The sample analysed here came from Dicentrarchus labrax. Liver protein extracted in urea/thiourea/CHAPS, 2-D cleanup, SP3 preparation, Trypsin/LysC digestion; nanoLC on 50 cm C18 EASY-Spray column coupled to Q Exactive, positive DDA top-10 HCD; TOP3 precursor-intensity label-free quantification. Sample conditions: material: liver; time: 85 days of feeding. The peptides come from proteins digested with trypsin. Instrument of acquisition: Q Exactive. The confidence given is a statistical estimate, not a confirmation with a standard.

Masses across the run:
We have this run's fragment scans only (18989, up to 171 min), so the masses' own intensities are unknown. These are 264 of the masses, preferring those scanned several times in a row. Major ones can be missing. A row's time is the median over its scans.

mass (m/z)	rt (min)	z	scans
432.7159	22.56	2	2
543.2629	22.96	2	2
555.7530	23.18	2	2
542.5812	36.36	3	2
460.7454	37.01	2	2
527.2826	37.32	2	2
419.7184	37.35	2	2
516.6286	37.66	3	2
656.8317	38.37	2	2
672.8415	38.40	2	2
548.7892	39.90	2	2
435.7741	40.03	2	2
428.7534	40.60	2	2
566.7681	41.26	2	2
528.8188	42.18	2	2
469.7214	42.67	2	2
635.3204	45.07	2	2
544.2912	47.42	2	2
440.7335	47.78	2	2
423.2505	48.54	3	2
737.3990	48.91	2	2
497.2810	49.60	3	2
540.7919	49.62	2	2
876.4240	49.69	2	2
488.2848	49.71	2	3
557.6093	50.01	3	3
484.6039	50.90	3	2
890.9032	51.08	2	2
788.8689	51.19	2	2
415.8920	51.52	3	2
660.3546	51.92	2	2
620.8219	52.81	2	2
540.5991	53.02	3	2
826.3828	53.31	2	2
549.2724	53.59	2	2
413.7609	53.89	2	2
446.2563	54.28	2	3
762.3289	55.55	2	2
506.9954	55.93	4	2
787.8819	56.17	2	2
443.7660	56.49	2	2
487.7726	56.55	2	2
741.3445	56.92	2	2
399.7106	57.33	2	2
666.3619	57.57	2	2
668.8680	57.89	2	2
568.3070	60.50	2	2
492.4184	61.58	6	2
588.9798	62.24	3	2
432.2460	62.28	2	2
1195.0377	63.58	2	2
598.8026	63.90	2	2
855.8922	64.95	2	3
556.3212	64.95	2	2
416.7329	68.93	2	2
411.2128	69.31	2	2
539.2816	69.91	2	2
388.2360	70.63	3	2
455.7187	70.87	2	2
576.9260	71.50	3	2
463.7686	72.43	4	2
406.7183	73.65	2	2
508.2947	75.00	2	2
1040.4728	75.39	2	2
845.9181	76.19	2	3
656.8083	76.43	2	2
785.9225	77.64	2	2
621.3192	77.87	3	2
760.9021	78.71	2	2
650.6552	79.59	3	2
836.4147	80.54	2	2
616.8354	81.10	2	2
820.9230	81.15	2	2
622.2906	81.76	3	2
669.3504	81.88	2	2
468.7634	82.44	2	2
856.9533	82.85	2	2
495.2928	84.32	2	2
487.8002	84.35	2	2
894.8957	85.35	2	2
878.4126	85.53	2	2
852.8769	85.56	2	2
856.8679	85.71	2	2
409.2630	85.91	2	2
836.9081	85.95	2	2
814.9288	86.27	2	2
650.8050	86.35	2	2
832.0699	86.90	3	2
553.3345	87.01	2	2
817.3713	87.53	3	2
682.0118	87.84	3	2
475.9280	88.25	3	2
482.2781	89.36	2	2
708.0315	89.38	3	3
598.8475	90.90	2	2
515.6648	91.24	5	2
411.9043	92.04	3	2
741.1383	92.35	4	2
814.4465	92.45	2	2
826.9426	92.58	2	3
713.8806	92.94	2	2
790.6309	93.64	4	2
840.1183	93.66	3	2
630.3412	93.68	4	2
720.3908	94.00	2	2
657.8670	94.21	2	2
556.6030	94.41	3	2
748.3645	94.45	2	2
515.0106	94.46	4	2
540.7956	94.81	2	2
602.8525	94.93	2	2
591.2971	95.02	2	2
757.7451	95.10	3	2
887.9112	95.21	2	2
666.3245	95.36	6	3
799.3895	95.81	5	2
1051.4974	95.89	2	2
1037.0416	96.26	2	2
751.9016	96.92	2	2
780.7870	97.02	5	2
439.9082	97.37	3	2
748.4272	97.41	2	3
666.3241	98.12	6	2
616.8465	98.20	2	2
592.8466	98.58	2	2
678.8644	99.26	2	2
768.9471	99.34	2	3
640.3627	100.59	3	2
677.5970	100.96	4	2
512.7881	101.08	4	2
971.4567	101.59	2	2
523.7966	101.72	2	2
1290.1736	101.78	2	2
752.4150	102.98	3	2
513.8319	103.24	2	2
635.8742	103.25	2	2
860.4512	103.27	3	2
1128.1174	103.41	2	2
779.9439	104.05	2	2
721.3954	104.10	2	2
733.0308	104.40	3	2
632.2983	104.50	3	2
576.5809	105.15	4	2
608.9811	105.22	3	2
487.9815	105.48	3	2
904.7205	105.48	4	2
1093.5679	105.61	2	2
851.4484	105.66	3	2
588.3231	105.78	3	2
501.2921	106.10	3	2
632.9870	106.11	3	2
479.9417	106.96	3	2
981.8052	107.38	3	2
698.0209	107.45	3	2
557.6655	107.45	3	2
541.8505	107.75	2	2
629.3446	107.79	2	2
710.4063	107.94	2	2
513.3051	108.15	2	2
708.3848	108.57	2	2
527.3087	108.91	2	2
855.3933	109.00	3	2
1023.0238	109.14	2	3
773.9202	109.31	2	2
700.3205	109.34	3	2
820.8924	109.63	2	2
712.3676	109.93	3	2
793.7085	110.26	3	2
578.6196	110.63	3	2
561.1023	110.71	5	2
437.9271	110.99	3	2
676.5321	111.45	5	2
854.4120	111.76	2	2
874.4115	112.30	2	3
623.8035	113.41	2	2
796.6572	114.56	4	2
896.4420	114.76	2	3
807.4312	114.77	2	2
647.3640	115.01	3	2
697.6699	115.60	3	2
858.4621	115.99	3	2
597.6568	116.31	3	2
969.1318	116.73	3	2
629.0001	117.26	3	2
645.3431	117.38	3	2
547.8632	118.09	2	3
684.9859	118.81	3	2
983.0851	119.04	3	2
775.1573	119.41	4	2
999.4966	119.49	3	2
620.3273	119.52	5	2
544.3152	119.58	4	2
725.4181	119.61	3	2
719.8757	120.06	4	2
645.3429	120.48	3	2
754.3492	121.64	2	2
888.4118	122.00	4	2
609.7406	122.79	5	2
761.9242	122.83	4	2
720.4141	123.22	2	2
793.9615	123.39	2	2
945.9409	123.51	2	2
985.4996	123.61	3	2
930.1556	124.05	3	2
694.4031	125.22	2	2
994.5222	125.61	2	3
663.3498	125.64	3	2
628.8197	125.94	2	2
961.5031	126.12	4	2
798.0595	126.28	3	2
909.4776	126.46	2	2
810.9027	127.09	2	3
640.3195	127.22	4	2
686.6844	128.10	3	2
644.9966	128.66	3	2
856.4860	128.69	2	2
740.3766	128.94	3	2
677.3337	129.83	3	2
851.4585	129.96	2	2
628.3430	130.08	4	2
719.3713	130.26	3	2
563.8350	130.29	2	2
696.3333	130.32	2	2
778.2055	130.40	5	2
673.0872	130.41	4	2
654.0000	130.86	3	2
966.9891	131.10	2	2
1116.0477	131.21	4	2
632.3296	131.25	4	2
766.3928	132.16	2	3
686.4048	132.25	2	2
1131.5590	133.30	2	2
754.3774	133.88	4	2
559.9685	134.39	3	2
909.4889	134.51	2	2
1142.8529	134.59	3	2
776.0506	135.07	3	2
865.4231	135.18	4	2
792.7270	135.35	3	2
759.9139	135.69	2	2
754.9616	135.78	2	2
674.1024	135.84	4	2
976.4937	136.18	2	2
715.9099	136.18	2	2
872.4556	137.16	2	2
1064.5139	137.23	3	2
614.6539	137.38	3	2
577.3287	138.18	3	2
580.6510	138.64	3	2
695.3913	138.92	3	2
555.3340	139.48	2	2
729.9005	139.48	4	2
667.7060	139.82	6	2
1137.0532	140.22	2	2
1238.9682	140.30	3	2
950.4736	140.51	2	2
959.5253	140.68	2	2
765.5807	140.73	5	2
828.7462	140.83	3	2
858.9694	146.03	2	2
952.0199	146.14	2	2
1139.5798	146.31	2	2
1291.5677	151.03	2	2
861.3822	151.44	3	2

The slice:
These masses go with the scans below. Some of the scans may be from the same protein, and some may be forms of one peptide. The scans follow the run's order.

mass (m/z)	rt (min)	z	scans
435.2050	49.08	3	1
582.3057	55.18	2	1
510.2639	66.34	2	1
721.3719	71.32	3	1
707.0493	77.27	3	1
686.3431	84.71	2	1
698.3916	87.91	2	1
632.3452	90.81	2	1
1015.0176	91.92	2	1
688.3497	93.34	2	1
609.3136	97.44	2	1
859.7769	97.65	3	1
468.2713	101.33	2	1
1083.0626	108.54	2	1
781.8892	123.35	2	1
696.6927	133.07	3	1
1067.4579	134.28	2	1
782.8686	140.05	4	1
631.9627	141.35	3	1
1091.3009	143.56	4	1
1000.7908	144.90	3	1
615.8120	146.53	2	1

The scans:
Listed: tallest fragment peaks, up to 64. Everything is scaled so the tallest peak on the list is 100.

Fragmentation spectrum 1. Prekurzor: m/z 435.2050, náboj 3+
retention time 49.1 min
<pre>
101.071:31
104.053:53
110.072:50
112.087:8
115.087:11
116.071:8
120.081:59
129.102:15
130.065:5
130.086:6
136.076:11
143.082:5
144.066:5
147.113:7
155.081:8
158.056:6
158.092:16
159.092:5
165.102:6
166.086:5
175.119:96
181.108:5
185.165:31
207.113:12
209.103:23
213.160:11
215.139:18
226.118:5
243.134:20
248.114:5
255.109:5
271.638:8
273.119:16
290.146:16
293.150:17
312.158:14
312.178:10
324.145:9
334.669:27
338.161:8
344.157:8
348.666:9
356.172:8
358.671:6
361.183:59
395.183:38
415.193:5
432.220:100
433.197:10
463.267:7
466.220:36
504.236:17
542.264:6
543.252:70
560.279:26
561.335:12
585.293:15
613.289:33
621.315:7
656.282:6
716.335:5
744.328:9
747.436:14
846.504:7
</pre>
Sequences that fit:
#1 AWHAFMQAADR, probability 99%
Protein: F-BAR domain-containing protein (pacsin3, A0A8C4HG94)
Peaks accounted for:
- 101.071: Imm-Q
- 104.053: Imm-M
- 110.072: Imm-H
- 112.087: Imm-R-17
- 115.087: int(AA-28)
- 120.081: Imm-F
- 143.082: int(AA)
- 158.092: y1-17
- 159.092: Imm-W
- 175.119: y1
- 181.108: int(HA-28)
- 209.103: int(HA)
- 271.638: y5-18(2+)
- 273.119: y2-17
- 290.146: y2
- 324.145: int(WH)
- 344.157: y3-17
- 356.172: int(HAF)
- 361.183: y3
- 395.183: b3
- 415.193: y4-17
- 432.220: y4
- 466.220: b4
- 542.264: y5-18
- 543.252: y5-17
- 560.279: y5
- 585.293: a5
- 613.289: b5
- 716.335: a6
- 744.328: b6

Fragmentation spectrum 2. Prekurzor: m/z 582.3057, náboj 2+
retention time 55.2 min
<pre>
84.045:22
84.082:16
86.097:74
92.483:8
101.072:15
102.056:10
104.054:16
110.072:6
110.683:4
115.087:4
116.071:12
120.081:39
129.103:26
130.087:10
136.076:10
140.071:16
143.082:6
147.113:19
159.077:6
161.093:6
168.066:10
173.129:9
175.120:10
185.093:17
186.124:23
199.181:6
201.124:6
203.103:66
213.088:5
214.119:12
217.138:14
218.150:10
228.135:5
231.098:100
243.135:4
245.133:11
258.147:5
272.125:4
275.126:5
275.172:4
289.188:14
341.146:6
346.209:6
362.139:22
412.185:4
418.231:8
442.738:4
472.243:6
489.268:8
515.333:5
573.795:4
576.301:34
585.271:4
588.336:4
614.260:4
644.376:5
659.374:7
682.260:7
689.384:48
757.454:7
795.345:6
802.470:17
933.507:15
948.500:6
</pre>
Sequences that fit:
#1 TEMLLSAEAAK, probability 90%
Protein: Early endosome antigen 1 (eea1, A0A8C4NWS6)
Peaks accounted for:
- 84.045: Imm-E-18
- 84.082: Imm-K-17
- 86.097: Imm-L/I
- 102.056: Imm-E
- 104.054: Imm-M
- 115.087: int(AA-28)
- 129.103: y1-18
- 130.087: y1-17
- 143.082: int(AA)
- 147.113: y1
- 159.077: int(SA)
- 201.124: y2-17
- 203.103: a2
- 213.088: b2-18
- 217.138: int(ML-28)
- 218.150: y2
- 231.098: b2
- 245.133: int(ML)
- 272.125: int(AEA)
- 289.188: y3
- 362.139: b3
- 418.231: y4
- 472.243: y5-17
- 489.268: y5
- 573.795: precursor-17(2+)
- 576.301: y6
- 689.384: y7
- 802.470: y8
- 933.507: y9

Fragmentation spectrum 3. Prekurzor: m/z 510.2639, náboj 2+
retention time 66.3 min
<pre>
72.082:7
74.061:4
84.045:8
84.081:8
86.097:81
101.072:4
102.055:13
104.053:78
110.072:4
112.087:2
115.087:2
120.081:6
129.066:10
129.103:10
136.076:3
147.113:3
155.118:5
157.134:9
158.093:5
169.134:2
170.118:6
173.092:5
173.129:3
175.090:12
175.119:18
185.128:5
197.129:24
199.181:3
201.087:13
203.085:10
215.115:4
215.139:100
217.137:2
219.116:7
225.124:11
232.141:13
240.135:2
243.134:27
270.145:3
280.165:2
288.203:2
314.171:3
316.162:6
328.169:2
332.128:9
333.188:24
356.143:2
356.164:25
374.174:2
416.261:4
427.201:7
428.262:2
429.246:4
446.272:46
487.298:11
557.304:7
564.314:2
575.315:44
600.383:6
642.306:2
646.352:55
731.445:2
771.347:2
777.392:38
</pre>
Sequences that fit:
#1 EIMAELTGR, probability 99%
Protein: Pyruvate dehydrogenase E1 component subunit alpha (pdha1a, A0A8C4E3L1)
Peaks accounted for:
- 74.061: Imm-T
- 84.045: Imm-E-18
- 86.097: Imm-L/I
- 102.055: a1
- 104.053: Imm-M
- 112.087: Imm-R-17
- 158.093: y1-17
- 173.092: int(AE-28)
- 175.090: int(MA-28)
- 175.119: y1
- 201.087: int(AE)
- 203.085: int(MA)
- 215.115: y2-17
- 215.139: a2
- 225.124: b2-18
- 232.141: y2
- 243.134: b2
- 314.171: int(AEL)
- 316.162: y3-17
- 332.128: int(MAE)
- 333.188: y3
- 356.164: b3-18
- 374.174: b3
- 427.201: b4-18
- 428.262: y4-18
- 429.246: y4-17
- 446.272: y4
- 557.304: y5-18
- 575.315: y5
- 646.352: y6
- 777.392: y7

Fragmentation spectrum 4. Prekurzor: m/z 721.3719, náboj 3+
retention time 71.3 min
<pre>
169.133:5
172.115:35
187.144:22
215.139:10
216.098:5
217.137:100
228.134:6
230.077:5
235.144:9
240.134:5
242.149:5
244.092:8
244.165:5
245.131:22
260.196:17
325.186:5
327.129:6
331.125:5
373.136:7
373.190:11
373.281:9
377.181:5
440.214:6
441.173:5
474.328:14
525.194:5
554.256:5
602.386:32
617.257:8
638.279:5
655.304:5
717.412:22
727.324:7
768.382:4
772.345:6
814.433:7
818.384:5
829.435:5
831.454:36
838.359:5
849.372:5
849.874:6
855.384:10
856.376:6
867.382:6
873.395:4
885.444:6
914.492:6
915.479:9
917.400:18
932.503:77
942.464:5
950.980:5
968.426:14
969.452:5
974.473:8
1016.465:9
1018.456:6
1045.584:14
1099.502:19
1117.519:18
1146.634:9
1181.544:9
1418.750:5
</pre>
Sequences that fit:
#1 MIQDEKGDVTITNDGATILK, probability 99%
Protein: T-complex protein 1 subunit delta (cct4, A0A8C4GZ95)
Peaks accounted for:
- 187.144: y3(2+)
- 215.139: int(TI)
- 216.098: int(TN)
- 217.137: a2
- 230.077: int(ND)
- 242.149: int(IQ)
- 244.092: int(QD)
- 245.131: b2
- 260.196: y2
- 331.125: int(TND)
- 373.136: int(QDE)
- 373.190: b3
- 373.281: y3
- 474.328: y4
- 602.386: y6
- 617.257: b5
- 717.412: y7
- 772.345: b14-17(2+)
- 814.433: y8-17
- 829.435: y16-17(2+)
- 831.454: y8
- 914.492: y9-18
- 915.479: y9-17
- 917.400: b8
- 932.503: y9
- 950.980: y18-17(2+)
- 1016.465: b9
- 1045.584: y10
- 1099.502: b10-18
- 1117.519: b10
- 1146.634: y11

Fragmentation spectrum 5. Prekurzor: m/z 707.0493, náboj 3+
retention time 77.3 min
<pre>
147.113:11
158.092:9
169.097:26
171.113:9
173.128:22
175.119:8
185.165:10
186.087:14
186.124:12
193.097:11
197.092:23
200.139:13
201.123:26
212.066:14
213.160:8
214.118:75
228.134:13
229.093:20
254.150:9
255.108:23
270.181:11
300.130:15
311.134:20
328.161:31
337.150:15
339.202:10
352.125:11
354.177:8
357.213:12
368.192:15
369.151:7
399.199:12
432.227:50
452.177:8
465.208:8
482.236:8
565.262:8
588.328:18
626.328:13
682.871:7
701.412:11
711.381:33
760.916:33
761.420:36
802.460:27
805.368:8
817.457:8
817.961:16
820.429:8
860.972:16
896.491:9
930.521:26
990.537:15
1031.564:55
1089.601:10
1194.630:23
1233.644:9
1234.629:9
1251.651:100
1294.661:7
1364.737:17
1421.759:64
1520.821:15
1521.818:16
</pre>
Sequences that fit:
#1 VNNASLVGIGYTQTLRPGMK, probability 99%
Protein: Non-selective voltage-gated ion channel VDAC2 (A0A8P4KNI7)
Peaks accounted for:
- 147.113: y1
- 158.092: int(NA-28)
- 171.113: int(GI)
- 173.128: int(SL-28)
- 185.165: int(LV-28)
- 186.087: int(NA)
- 186.124: a2
- 197.092: b2-17
- 201.123: int(SL)
- 213.160: int(LV)
- 214.118: b2
- 228.134: int(GIG)
- 229.093: int(NN)
- 270.181: int(LVG)
- 300.130: int(NNA)
- 311.134: b3-17
- 328.161: b3
- 357.213: int(SLVG)
- 399.199: b4
- 432.227: y4
- 588.328: y5
- 626.328: y11(2+)
- 682.871: y12(2+)
- 701.412: y6
- 711.381: y13(2+)
- 760.916: y14(2+)
- 761.420: y14(2+) 13C
- 802.460: y7
- 817.457: y15(2+)
- 817.961: y15(2+) 13C
- 860.972: y16(2+)
- 896.491: y17(2+)
- 930.521: y8
- 1031.564: y9
- 1194.630: y10
- 1233.644: y11-18
- 1234.629: y11-17
- 1251.651: y11
- 1364.737: y12
- 1421.759: y13
- 1520.821: y14
- 1521.818: y14 13C

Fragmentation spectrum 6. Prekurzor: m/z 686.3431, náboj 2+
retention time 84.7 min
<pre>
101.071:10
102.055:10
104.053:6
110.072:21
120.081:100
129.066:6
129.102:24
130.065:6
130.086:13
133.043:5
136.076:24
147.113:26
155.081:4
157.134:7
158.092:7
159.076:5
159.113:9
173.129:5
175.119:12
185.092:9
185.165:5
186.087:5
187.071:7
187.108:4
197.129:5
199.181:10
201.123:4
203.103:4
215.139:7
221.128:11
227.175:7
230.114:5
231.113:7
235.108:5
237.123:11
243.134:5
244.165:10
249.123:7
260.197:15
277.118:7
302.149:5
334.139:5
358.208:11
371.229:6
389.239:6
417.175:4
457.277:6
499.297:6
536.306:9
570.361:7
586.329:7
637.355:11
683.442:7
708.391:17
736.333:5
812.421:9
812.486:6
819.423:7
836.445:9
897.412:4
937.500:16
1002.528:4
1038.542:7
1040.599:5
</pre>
Sequences that fit:
#1 ADFTTQATFEIK, probability 99%
Protein: Pyruvate dehydrogenase E1 component subunit alpha (pdha1a, A0A8C4E3L1)
Peaks accounted for:
- 101.071: Imm-Q
- 102.055: Imm-E
- 120.081: Imm-F
- 129.102: y1-18
- 130.086: y1-17
- 147.113: y1
- 159.076: a2
- 185.092: int(TT-18)
- 187.071: b2
- 203.103: int(TT)
- 215.139: int(EI-28)
- 221.128: int(FT-28)
- 230.114: int(TQ)
- 231.113: int(FT-18)
- 243.134: int(EI)
- 249.123: int(FT)
- 260.197: y2
- 277.118: int(FE)
- 334.139: b3
- 371.229: y3-18
- 389.239: y3
- 417.175: b4-18
- 536.306: y4
- 637.355: y5
- 708.391: y6
- 819.423: y7-17
- 836.445: y7
- 937.500: y8
- 1038.542: y9

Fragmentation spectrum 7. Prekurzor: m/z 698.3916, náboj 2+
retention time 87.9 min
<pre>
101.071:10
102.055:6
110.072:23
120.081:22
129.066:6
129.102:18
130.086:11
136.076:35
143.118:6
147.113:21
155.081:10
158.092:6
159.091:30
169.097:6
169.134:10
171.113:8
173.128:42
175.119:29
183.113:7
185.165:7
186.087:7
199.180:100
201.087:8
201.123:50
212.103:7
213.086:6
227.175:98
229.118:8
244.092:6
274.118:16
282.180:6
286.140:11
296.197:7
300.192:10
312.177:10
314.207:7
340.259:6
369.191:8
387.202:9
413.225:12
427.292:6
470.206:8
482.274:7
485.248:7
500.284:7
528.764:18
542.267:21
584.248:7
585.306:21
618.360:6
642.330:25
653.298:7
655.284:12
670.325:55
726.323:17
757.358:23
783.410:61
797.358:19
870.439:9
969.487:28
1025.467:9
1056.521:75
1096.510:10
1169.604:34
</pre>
Sequences that fit:
#1 ILISWLQETHR, probability 99%
Protein: AB hydrolase-1 domain-containing protein (ephx2, A0A8C4DTQ7)
Peaks accounted for:
- 101.071: Imm-Q
- 102.055: Imm-E
- 110.072: Imm-H
- 158.092: y1-17
- 159.091: Imm-W
- 173.128: int(IS-28)
- 175.119: y1
- 183.113: int(IS-18)
- 199.180: a2
- 201.123: int(IS)
- 227.175: b2
- 274.118: int(SW)
- 296.197: int(LIS-18)
- 312.177: y2
- 314.207: int(LIS)
- 340.259: b3
- 369.191: int(ISW-18)
- 387.202: int(ISW)
- 413.225: y3
- 427.292: b4
- 485.248: y7(2+)
- 500.284: int(LISW)
- 528.764: y8(2+)
- 542.267: y4
- 585.306: y9(2+)
- 653.298: y5-17
- 670.325: y5
- 783.410: y6
- 969.487: y7
- 1056.521: y8
- 1169.604: y9

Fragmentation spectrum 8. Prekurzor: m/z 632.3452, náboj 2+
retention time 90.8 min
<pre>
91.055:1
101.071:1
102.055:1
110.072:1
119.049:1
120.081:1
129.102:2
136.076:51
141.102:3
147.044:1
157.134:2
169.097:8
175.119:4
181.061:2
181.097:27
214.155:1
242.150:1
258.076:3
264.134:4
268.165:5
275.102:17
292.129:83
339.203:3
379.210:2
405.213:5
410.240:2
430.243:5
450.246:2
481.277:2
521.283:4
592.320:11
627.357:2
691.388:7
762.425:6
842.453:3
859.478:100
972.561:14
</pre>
Sequences that fit:
#1 YQIPAVAAAGFR, probability 99%
Protein: AB hydrolase-1 domain-containing protein (ephx2, A0A8C4DTQ7)
Peaks accounted for:
- 101.071: Imm-Q
- 120.081: Imm-F
- 136.076: Imm-Y
- 141.102: int(PA-28)
- 169.097: int(PA)
- 175.119: y1
- 214.155: int(QI-28)
- 242.150: int(QI)
- 264.134: a2
- 268.165: int(PAV)
- 275.102: b2-17
- 292.129: b2
- 339.203: int(QIP)
- 379.210: y3
- 405.213: b3
- 410.240: int(QIPA)
- 430.243: y9(2+)
- 450.246: y4
- 481.277: int(PAVAAA)
- 521.283: y5
- 592.320: y6
- 691.388: y7
- 762.425: y8
- 842.453: y9-17
- 859.478: y9
- 972.561: y10

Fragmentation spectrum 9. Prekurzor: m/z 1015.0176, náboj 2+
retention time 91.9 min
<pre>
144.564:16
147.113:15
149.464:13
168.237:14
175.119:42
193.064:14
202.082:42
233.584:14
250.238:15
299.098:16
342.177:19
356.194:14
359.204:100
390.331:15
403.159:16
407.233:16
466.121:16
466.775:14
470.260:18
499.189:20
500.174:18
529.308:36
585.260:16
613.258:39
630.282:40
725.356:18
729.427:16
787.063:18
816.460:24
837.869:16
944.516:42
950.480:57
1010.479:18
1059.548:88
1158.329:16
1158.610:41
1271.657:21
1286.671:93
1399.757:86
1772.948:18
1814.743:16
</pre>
Sequences that fit:
#1 NSNSNIIQVDQSSLGLPSR, probability 99%
Protein: Endothelin-converting enzyme 1 (ECE1, E6ZEV2)
Peaks accounted for:
- 175.119: y1
- 202.082: b2
- 299.098: b3-17
- 342.177: y3-17
- 359.204: y3
- 403.159: b4
- 499.189: b5-18
- 500.174: b5-17
- 529.308: y5
- 613.258: b6-17
- 630.282: b6
- 725.356: b7-18
- 729.427: y7
- 816.460: y8
- 944.516: y9
- 1059.548: y10
- 1158.610: y11
- 1286.671: y12
- 1399.757: y13

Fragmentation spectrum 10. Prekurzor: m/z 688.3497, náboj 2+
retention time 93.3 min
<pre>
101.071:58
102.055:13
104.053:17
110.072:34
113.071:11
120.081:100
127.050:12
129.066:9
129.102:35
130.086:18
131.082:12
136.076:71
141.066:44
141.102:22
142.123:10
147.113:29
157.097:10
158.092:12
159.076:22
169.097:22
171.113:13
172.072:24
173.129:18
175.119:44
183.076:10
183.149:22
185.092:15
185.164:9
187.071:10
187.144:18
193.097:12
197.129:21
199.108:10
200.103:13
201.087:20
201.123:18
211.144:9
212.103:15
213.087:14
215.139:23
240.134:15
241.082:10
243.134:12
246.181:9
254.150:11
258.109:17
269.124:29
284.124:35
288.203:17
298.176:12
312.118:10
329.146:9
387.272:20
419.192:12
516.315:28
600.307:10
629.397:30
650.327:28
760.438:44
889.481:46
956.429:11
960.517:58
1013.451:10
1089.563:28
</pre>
Sequences that fit:
#1 GTQEAEMLEVLR, probability 99%
Protein: Oxygen-dependent coproporphyrinogen-III oxidase, mitochondrial (cpox, A0A8P4G6V9)
Peaks accounted for:
- 101.071: Imm-Q
- 102.055: Imm-E
- 104.053: Imm-M
- 131.082: a2
- 141.066: b2-18
- 158.092: y1-17
- 159.076: b2
- 175.119: y1
- 269.124: b3-18
- 288.203: y2
- 329.146: int(QEA)
- 387.272: y3
- 516.315: y4
- 600.307: y10-18(2+)
- 629.397: y5
- 760.438: y6
- 889.481: y7
- 960.517: y8
- 1089.563: y9

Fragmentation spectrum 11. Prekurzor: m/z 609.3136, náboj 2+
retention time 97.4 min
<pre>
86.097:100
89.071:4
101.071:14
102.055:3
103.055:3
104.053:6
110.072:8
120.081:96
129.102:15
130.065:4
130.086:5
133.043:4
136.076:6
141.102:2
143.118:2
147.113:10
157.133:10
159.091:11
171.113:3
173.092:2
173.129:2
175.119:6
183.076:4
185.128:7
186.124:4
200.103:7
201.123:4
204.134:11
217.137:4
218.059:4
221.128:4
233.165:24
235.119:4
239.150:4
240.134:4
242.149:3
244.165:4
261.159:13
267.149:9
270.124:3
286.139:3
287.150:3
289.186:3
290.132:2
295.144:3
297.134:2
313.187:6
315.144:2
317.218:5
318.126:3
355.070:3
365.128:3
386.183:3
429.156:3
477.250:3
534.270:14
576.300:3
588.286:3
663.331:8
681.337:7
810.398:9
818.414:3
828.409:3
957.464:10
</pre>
Sequences that fit:
#1 IFFFSSAEAAK, probability 99%
Protein: AB hydrolase-1 domain-containing protein (ephx2, A0A8C4DTQ7)
Peaks accounted for:
- 86.097: Imm-L/I
- 102.055: Imm-E
- 120.081: Imm-F
- 129.102: y1-18
- 130.086: y1-17
- 147.113: y1
- 201.123: y2-17
- 233.165: a2
- 261.159: b2
- 267.149: int(FF-28)
- 289.186: y3
- 295.144: int(FF)
- 576.300: y6
- 663.331: y7
- 810.398: y8
- 957.464: y9
Likely interfering peptide: IAQWMIQKPHNVGTFFGC[Carbamidomethyl]IGK (4+, m/z 608.81): b2 185.128, y2 204.134, b3 313.187, y3 317.218, y4 477.250, y5 534.270, y6 681.337, y7 828.409

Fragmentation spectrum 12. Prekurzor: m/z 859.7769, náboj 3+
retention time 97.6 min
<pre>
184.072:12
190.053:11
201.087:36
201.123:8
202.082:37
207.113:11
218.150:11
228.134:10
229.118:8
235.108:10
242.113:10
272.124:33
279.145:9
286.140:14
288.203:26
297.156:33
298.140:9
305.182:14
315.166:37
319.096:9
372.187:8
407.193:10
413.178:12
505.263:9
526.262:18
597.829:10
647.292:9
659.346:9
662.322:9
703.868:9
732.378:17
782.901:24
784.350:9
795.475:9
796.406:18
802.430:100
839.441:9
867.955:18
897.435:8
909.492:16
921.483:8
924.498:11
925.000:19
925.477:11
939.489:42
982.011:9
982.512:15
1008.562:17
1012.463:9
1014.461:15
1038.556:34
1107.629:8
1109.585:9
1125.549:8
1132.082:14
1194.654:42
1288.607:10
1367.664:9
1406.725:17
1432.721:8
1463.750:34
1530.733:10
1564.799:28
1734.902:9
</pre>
Sequences that fit:
#1 NSLGGSVDLGLTGPDGVVHPSLAESAK, probability 99%
Protein: Complex I assembly factor ACAD9, mitochondrial (acad9, A0A8C4E509)
Peaks accounted for:
- 184.072: b2-18
- 201.087: int(AE)
- 201.123: y2-17
- 202.082: b2
- 218.150: y2
- 228.134: int(LGG)
- 229.118: int(DL)
- 272.124: int(DGV)
- 286.140: int(DLG)
- 297.156: b3-18
- 298.140: b3-17
- 305.182: y3
- 315.166: b3
- 372.187: b4
- 505.263: y5
- 597.829: y12(2+)
- 703.868: y14(2+)
- 732.378: y15(2+)
- 782.901: y16(2+)
- 802.430: y8
- 839.441: y17(2+)
- 867.955: y18(2+)
- 921.483: y9-18
- 924.498: y19(2+)
- 925.000: y19(2+) 13C
- 939.489: y9
- 982.011: y20(2+)
- 982.512: y20(2+) 13C
- 1038.556: y10
- 1132.082: y24(2+)
- 1194.654: y12
- 1406.725: y14
- 1463.750: y15
- 1564.799: y16
- 1734.902: y18

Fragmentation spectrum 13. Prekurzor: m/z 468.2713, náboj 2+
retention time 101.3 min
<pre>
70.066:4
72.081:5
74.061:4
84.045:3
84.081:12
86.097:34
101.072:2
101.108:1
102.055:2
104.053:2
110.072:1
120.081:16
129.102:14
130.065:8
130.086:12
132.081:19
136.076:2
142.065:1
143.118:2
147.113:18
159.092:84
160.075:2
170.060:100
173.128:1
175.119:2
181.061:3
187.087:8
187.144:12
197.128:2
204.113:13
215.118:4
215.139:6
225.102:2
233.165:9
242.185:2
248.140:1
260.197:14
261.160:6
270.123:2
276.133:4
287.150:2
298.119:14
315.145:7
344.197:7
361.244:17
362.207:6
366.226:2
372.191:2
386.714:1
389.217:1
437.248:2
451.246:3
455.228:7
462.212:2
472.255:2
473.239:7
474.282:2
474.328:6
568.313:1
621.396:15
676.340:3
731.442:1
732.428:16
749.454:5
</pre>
Sequences that fit:
#1 WQFITLK, probability 99%
Protein: Leucine--tRNA ligase, cytoplasmic (LOC127363473, A0A8C4GK88)
Peaks accounted for:
- 74.061: Imm-T
- 84.045: Imm-Q-17
- 84.081: Imm-K-17
- 86.097: Imm-L/I
- 101.072: Imm-Q
- 101.108: Imm-K
- 120.081: Imm-F
- 129.102: y1-18
- 130.086: y1-17
- 147.113: y1
- 159.092: Imm-W
- 187.144: int(IT-28)
- 197.128: int(IT-18)
- 215.139: int(IT)
- 233.165: int(FI-28)
- 242.185: y2-18
- 248.140: int(QF-28)
- 260.197: y2
- 261.160: int(FI)
- 276.133: int(QF)
- 287.150: a2
- 298.119: b2-17
- 315.145: b2
- 344.197: int(FIT-18)
- 361.244: y3
- 362.207: int(FIT)
- 366.226: y6-18(2+)
- 389.217: int(QFI)
- 462.212: b3
- 474.328: y4
- 621.396: y5
- 676.340: b5
- 731.442: y6-18
- 732.428: y6-17
- 749.454: y6

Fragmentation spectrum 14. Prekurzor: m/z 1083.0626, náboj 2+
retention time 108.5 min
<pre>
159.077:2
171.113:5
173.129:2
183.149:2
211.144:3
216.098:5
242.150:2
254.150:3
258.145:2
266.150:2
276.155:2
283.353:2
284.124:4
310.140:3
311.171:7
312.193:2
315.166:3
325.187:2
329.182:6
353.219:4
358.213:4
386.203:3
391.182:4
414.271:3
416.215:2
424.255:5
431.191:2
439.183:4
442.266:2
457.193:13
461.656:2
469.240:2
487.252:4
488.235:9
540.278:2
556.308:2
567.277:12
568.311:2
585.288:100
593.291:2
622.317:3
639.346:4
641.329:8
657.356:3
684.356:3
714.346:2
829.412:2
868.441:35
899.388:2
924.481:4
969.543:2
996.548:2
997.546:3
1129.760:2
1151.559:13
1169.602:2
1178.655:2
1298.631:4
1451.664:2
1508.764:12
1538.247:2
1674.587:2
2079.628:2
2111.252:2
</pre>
Sequences that fit:
#1 AVASLNTPLFPADPSVPPDEK, probability 99%
Protein: AB hydrolase-1 domain-containing protein (ephx2, A0A8C4DTQ7)
Peaks accounted for:
- 159.077: int(AS)
- 171.113: b2
- 183.149: int(PL-28)
- 211.144: int(PL)
- 216.098: int(NT)
- 242.150: b3
- 258.145: y2-18
- 276.155: y2
- 284.124: int(PAD)
- 310.140: int(PPD)
- 311.171: b4-18
- 312.193: int(TPL)
- 315.166: int(SLN)
- 329.182: b4
- 358.213: int(PLF)
- 386.203: int(ASLN)
- 391.182: y3
- 414.271: a5
- 416.215: int(SLNT)
- 424.255: b5-18
- 431.191: int(FPAD)
- 439.183: int(PPDE)
- 442.266: b5
- 488.235: y4
- 556.308: b6
- 567.277: y5-18
- 585.288: y5
- 593.291: int(PSVPPD)
- 639.346: b7-18
- 641.329: int(PLFPAD)
- 657.356: b7
- 684.356: y6
- 868.441: y8
- 996.548: b10-18
- 997.546: b10-18 13C
- 1151.559: y11
- 1298.631: y12
- 1508.764: y14

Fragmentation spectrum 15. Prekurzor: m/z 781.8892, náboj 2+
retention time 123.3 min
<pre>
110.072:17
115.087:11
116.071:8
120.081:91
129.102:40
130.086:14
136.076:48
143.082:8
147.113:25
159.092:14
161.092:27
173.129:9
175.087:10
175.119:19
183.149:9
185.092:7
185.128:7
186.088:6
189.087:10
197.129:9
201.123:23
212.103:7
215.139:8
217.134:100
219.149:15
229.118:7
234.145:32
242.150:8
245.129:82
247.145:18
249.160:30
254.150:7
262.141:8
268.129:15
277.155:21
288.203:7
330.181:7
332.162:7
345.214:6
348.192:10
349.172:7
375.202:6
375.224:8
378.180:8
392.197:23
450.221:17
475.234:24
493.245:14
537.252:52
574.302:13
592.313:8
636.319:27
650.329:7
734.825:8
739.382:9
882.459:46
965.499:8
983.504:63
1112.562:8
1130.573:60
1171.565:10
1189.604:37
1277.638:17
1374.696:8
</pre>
Sequences that fit:
#1 TSPFFTVFVSTDSK, probability 99%
Protein: Endothelin-converting enzyme 1 (ECE1, E6ZEV2)
Peaks accounted for:
- 120.081: Imm-F
- 129.102: y1-18
- 130.086: y1-17
- 147.113: y1
- 161.092: a2
- 173.129: int(TV-28)
- 185.092: int(SP)
- 189.087: b2
- 201.123: int(TV)
- 217.134: int(PF-28)
- 219.149: int(VF-28)
- 234.145: y2
- 245.129: int(PF)
- 247.145: int(VF)
- 268.129: b3-18
- 330.181: int(FTV-18)
- 332.162: int(SPF)
- 348.192: int(FTV)
- 349.172: y3
- 392.197: y7(2+)
- 450.221: y4
- 493.245: int(PFFT)
- 537.252: y5
- 592.313: int(PFFTV)
- 636.319: y6
- 739.382: int(PFFTVF)
- 882.459: y8
- 965.499: y9-18
- 983.504: y9
- 1112.562: y10-18
- 1130.573: y10
- 1277.638: y11
- 1374.696: y12

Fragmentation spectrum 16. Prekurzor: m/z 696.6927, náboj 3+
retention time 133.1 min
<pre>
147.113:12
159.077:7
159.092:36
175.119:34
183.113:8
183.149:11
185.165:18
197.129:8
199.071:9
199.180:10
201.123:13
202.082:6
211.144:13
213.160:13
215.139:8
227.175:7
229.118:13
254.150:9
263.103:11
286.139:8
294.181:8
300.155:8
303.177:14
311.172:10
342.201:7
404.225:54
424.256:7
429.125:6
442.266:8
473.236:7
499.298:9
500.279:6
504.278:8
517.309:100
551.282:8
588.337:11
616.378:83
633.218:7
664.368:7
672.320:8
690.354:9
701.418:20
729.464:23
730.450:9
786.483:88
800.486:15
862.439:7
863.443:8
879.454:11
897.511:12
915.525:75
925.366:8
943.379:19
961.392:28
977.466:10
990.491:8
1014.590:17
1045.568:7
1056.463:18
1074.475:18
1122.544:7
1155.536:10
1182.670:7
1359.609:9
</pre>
Sequences that fit:
#1 LGGTIDDC[Carbamidomethyl]ELVEGLVLTQR, probability 99%
Protein: T-complex protein 1 subunit delta (cct4, A0A8C4GZ95)
Peaks accounted for:
- 159.077: int(GT)
- 175.119: y1
- 185.165: int(LV-28)
- 197.129: int(TI-18)
- 201.123: int(ID-28)
- 213.160: int(LV)
- 215.139: int(TI)
- 229.118: int(ID)
- 286.139: int(VEG)
- 300.155: int(EGL)
- 303.177: y2
- 311.172: b4-18
- 342.201: int(ELV)
- 404.225: y3
- 424.256: b5-18
- 442.266: b5
- 499.298: y4-18
- 500.279: y4-17
- 517.309: y4
- 616.378: y5
- 672.320: b7
- 729.464: y6
- 786.483: y7
- 897.511: y8-18
- 915.525: y8
- 943.379: b9-18
- 961.392: b9
- 1014.590: y9
- 1056.463: b10-18
- 1074.475: b10
- 1155.536: b11-18
- 1359.609: b13
Likely interfering peptide: ATSNVFAMFDQSQIQEFK (3+, m/z 697.67): y1 147.113, y2 294.181, b5 473.236, y4 551.282, y5 664.368, y7 879.454, y9 1122.544

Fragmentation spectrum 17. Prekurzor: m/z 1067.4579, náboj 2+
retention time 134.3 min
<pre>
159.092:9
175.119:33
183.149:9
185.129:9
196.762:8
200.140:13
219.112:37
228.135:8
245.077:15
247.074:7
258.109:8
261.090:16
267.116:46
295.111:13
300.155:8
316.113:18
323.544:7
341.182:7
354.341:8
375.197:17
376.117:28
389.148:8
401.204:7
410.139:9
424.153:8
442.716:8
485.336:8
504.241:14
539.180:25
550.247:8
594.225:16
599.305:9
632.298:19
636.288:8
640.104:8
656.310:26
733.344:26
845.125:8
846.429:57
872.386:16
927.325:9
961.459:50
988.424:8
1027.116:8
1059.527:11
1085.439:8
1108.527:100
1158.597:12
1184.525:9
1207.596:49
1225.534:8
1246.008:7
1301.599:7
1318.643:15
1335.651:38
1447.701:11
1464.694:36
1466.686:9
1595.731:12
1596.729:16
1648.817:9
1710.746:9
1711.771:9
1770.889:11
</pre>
Sequences that fit:
#1 YMEDMEQVFDLTQEAER, probability 99%
Protein: F-BAR domain-containing protein (pacsin3, A0A8C4HG94)
Peaks accounted for:
- 175.119: y1
- 200.140: int(QV-28)
- 228.135: int(QV)
- 245.077: int(ED)
- 247.074: int(DM)
- 258.109: int(EQ)
- 261.090: int(ME)
- 267.116: a2
- 295.111: b2
- 375.197: y3
- 376.117: int(MED)
- 389.148: int(MEQ)
- 424.153: b3
- 504.241: y4
- 539.180: b4
- 632.298: y5
- 733.344: y6
- 846.429: y7
- 927.325: b7
- 961.459: y8
- 1108.527: y9
- 1207.596: y10
- 1335.651: y11
- 1464.694: y12
- 1595.731: y13
- 1596.729: y13 13C
- 1710.746: y14

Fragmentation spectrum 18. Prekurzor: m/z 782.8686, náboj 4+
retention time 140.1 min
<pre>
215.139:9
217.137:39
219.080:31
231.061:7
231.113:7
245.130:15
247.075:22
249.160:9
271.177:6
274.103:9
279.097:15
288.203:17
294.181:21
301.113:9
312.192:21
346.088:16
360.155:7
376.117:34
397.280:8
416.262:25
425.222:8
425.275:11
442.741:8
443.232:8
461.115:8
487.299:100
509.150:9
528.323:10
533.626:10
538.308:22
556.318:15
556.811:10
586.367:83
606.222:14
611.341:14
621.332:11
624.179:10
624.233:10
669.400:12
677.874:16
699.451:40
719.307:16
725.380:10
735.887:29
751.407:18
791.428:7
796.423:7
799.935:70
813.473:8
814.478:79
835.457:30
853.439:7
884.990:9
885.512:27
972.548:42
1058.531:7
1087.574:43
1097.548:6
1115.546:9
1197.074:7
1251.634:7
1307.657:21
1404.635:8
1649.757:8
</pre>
Sequences that fit:
#1 DMEFTIYDDDDVAPFLEGLEERPQRK, probability 90%
Protein: Proteasome subunit alpha type (psma1, A0A8C4F3R5)
Peaks accounted for:
- 219.080: a2
- 247.075: b2
- 346.088: int(DDD)
- 376.117: b3
- 461.115: int(DDDD)
- 509.150: int(YDDD)
- 528.323: y4
- 533.626: y13(3+)
- 556.811: y9(2+)
- 606.222: b5-18
- 621.332: y10(2+)
- 624.233: b5
- 677.874: y11(2+)
- 719.307: b6-18
- 751.407: y12(2+)
- 791.428: y13-17(2+)
- 799.935: y13(2+)
- 813.473: y6
- 835.457: y14(2+)
- 884.990: y15(2+)
Likely interfering peptide: MLPTIIADNAGYDSADLVAQLR (3+, m/z 783.07): b2 245.130, y2 288.203, y3 416.262, b4 443.232, y4 487.299, b5 556.318, y5 586.367, b6 669.400, y6 699.451, y7 814.478, y8 885.512, y9 972.548, y10 1087.574, y12 1307.657

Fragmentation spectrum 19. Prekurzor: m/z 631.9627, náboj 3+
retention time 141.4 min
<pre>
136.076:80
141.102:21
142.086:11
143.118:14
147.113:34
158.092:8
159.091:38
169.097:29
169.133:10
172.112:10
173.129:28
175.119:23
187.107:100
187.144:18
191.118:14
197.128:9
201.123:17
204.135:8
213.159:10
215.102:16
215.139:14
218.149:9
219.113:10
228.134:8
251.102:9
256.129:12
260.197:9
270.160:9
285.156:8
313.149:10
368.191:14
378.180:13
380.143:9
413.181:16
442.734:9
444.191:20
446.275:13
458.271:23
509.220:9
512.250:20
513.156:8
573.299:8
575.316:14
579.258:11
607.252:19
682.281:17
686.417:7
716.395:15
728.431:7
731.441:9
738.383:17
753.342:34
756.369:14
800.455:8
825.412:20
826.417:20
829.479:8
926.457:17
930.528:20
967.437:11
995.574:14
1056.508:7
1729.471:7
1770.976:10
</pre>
Sequences that fit:
#1 DVPASGMYFTSYEWLK, probability 99%
Protein: Mitochondrial carnitine/acylcarnitine carrier protein (A0A8C4ERX5)
Peaks accounted for:
- 136.076: Imm-Y
- 147.113: y1
- 159.091: Imm-W
- 187.107: a2
- 215.102: b2
- 256.129: int(PAS)
- 260.197: y2
- 313.149: int(PASG)
- 380.143: int(SYE)
- 444.191: int(PASGM)
- 446.275: y3
- 575.316: y4
- 607.252: int(PASGMY)
- 738.383: y5
- 825.412: y6
- 826.417: y6 13C
- 926.457: y7
- 1056.508: y8-17

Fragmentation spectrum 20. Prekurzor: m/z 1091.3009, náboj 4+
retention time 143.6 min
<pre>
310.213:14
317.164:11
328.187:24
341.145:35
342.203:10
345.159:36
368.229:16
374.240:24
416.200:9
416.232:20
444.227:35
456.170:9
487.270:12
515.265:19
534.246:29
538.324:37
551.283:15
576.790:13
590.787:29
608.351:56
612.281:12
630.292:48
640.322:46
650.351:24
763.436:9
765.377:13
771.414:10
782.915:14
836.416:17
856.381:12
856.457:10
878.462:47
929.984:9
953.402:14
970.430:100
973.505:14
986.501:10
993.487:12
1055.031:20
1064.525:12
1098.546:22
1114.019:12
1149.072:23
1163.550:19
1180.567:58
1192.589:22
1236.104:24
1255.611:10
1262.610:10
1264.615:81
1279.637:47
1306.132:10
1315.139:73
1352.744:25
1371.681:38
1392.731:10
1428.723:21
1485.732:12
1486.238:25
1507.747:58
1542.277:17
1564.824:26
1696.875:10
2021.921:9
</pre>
Sequences that fit: not identified

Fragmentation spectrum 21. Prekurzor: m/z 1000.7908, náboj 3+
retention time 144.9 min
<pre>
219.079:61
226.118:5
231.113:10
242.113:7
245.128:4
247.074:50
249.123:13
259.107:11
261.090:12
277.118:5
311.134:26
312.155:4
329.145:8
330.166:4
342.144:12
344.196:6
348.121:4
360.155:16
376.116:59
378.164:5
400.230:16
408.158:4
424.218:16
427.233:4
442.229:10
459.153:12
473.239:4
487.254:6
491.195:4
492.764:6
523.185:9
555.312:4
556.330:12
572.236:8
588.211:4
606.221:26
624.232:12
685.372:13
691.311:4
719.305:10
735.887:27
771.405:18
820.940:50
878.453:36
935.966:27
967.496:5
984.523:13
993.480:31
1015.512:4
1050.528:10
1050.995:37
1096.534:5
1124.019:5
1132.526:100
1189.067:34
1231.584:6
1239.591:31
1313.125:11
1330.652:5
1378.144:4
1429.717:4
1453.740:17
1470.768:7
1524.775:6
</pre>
Relative to scan 18, the neutral mass is about 128.09 Da lighter. Shared peaks include that scan's b2, b3 and b5. Moved by the same mass, divided by the ion's charge: scan 18's y4 to 400.230 (y3 here), y6 to 685.372 (y5 here), y9(2+) to 492.764 (y8(2+) here), y13(2+) to 735.887 (y12(2+) here), y14(2+) to 771.405 (y13(2+) here).
Sequences that fit:
#1 DMEFTIYDDDDVAPFLEGLEERPQR, probability 99%
Protein: Proteasome subunit alpha type (psma1, A0A8C4F3R5)
Peaks accounted for:
- 219.079: a2
- 226.118: int(PQ)
- 231.113: int(FT-18)
- 245.128: int(PF)
- 247.074: b2
- 249.123: int(FT)
- 259.107: int(EF-18)
- 261.090: int(ME)
- 277.118: int(EF)
- 348.121: a3
- 360.155: int(EFT-18)
- 376.116: b3
- 378.164: int(EFT)
- 400.230: y3
- 408.158: int(MEF)
- 487.254: int(PFLE)
- 492.764: y8(2+)
- 523.185: b4
- 556.330: y4
- 606.221: b5-18
- 624.232: b5
- 685.372: y5
- 719.305: b6-18
- 735.887: y12(2+)
- 771.405: y13(2+)
- 820.940: y14(2+)
- 878.453: y15(2+)
- 935.966: y16(2+)
- 967.496: y8-17
- 984.523: y8
- 993.480: y17(2+)
- 1050.995: y18(2+)
- 1096.534: y9-17
- 1124.019: y19-17(2+)
- 1132.526: y19(2+)
- 1189.067: y20(2+)
- 1239.591: y21(2+)
- 1313.125: y22(2+)
- 1453.740: y12-17
- 1470.768: y12
- 1524.775: y13-17

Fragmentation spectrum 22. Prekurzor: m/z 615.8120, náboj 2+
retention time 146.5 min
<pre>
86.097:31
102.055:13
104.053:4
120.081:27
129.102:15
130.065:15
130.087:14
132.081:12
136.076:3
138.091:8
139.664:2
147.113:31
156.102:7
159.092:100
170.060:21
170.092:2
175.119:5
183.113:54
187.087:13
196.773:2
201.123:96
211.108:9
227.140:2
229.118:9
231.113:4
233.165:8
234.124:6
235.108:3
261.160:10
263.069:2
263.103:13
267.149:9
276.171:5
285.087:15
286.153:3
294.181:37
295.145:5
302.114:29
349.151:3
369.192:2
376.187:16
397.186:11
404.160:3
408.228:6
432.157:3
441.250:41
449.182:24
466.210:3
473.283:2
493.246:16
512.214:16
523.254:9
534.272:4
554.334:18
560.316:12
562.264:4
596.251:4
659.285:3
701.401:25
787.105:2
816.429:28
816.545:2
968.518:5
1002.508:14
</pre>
Sequences that fit:
#1 EVWDFIFFK, probability 99%
Protein: Leucine--tRNA ligase, cytoplasmic (LOC127363473, A0A8C4GK88)
Peaks accounted for:
- 86.097: Imm-L/I
- 102.055: a1
- 120.081: Imm-F
- 129.102: y1-18
- 130.087: y1-17
- 147.113: y1
- 159.092: Imm-W
- 201.123: a2
- 211.108: b2-18
- 229.118: b2
- 233.165: int(FI-28)
- 235.108: int(DF-28)
- 261.160: int(FI)
- 263.103: int(DF)
- 267.149: int(FF-28)
- 276.171: y2-18
- 286.153: int(VW)
- 294.181: y2
- 295.145: int(FF)
- 302.114: int(WD)
- 376.187: int(DFI)
- 397.186: b3-18
- 408.228: int(FIF)
- 441.250: y3
- 449.182: int(WDF)
- 493.246: y7-17(2+)
- 512.214: b4-18
- 523.254: int(DFIF)
- 554.334: y4
- 562.264: int(WDFI)
- 659.285: b5-18
- 701.401: y5
- 816.429: y6
- 1002.508: y7

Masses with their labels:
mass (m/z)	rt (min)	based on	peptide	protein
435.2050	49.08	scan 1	AWHAFMQAADR	pacsin3
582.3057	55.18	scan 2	TEMLLSAEAAK	eea1
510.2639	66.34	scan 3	EIMAELTGR	pdha1a
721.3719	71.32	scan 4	MIQDEKGDVTITNDGATILK	cct4
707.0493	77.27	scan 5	VNNASLVGIGYTQTLRPGMK	Non-selective voltage-gated ion channel VDAC2 (A0A8P4KNI7)
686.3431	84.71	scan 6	ADFTTQATFEIK	pdha1a
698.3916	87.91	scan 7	ILISWLQETHR	ephx2
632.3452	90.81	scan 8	YQIPAVAAAGFR	ephx2
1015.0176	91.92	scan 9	NSNSNIIQVDQSSLGLPSR	ECE1
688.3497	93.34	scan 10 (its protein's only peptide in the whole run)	GTQEAEMLEVLR	cpox (rests on one peptide)
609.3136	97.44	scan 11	IFFFSSAEAAK	ephx2
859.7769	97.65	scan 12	NSLGGSVDLGLTGPDGVVHPSLAESAK	acad9
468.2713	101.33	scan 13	WQFITLK	Leucine--tRNA ligase, cytoplasmic (A0A8C4GK88)
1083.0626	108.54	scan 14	AVASLNTPLFPADPSVPPDEK	ephx2
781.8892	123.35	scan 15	TSPFFTVFVSTDSK	ECE1
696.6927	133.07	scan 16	LGGTIDDC[Carbamidomethyl]ELVEGLVLTQR	cct4
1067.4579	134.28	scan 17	YMEDMEQVFDLTQEAER	pacsin3
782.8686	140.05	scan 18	DMEFTIYDDDDVAPFLEGLEERPQRK	psma1
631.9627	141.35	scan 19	DVPASGMYFTSYEWLK	Mitochondrial carnitine/acylcarnitine carrier protein (A0A8C4ERX5)
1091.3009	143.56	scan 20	unknown	-
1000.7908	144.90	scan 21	DMEFTIYDDDDVAPFLEGLEERPQR	psma1
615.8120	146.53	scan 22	EVWDFIFFK	Leucine--tRNA ligase, cytoplasmic (A0A8C4GK88)

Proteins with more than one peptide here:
- Scans 1 and 17: 2 peptides of F-BAR domain-containing protein (pacsin3, A0A8C4HG94). These scans cover residues 80-90 and 220-236 of its 455 residues.
- Scans 3 and 6: 2 peptides of Pyruvate dehydrogenase E1 component subunit alpha (pdha1a, A0A8C4E3L1). These scans cover residues 28-39 and 133-141 of its 390 residues.
- Scans 4 and 16: 2 peptides of T-complex protein 1 subunit delta (cct4, A0A8C4GZ95). These scans cover residues 59-78 and 213-231 of its 538 residues.
- Scans 7, 8, 11 and 14: 4 peptides of AB hydrolase-1 domain-containing protein (ephx2, A0A8C4DTQ7). These scans cover residues 275-286, 353-373, 406-416 and 540-550 of its 561 residues.
- Scans 9 and 15: 2 peptides of Endothelin-converting enzyme 1 (ECE1, E6ZEV2). These scans cover residues 216-248 of its 752 residues.
- Scans 13 and 22: 2 peptides of Leucine--tRNA ligase, cytoplasmic (LOC127363473, A0A8C4GK88). These scans cover residues 330-336 and 750-758 of its 1293 residues.
- Scans 18 and 21: 2 peptides of Proteasome subunit alpha type (psma1, A0A8C4F3R5). These scans cover residues 222-247 of its 267 residues.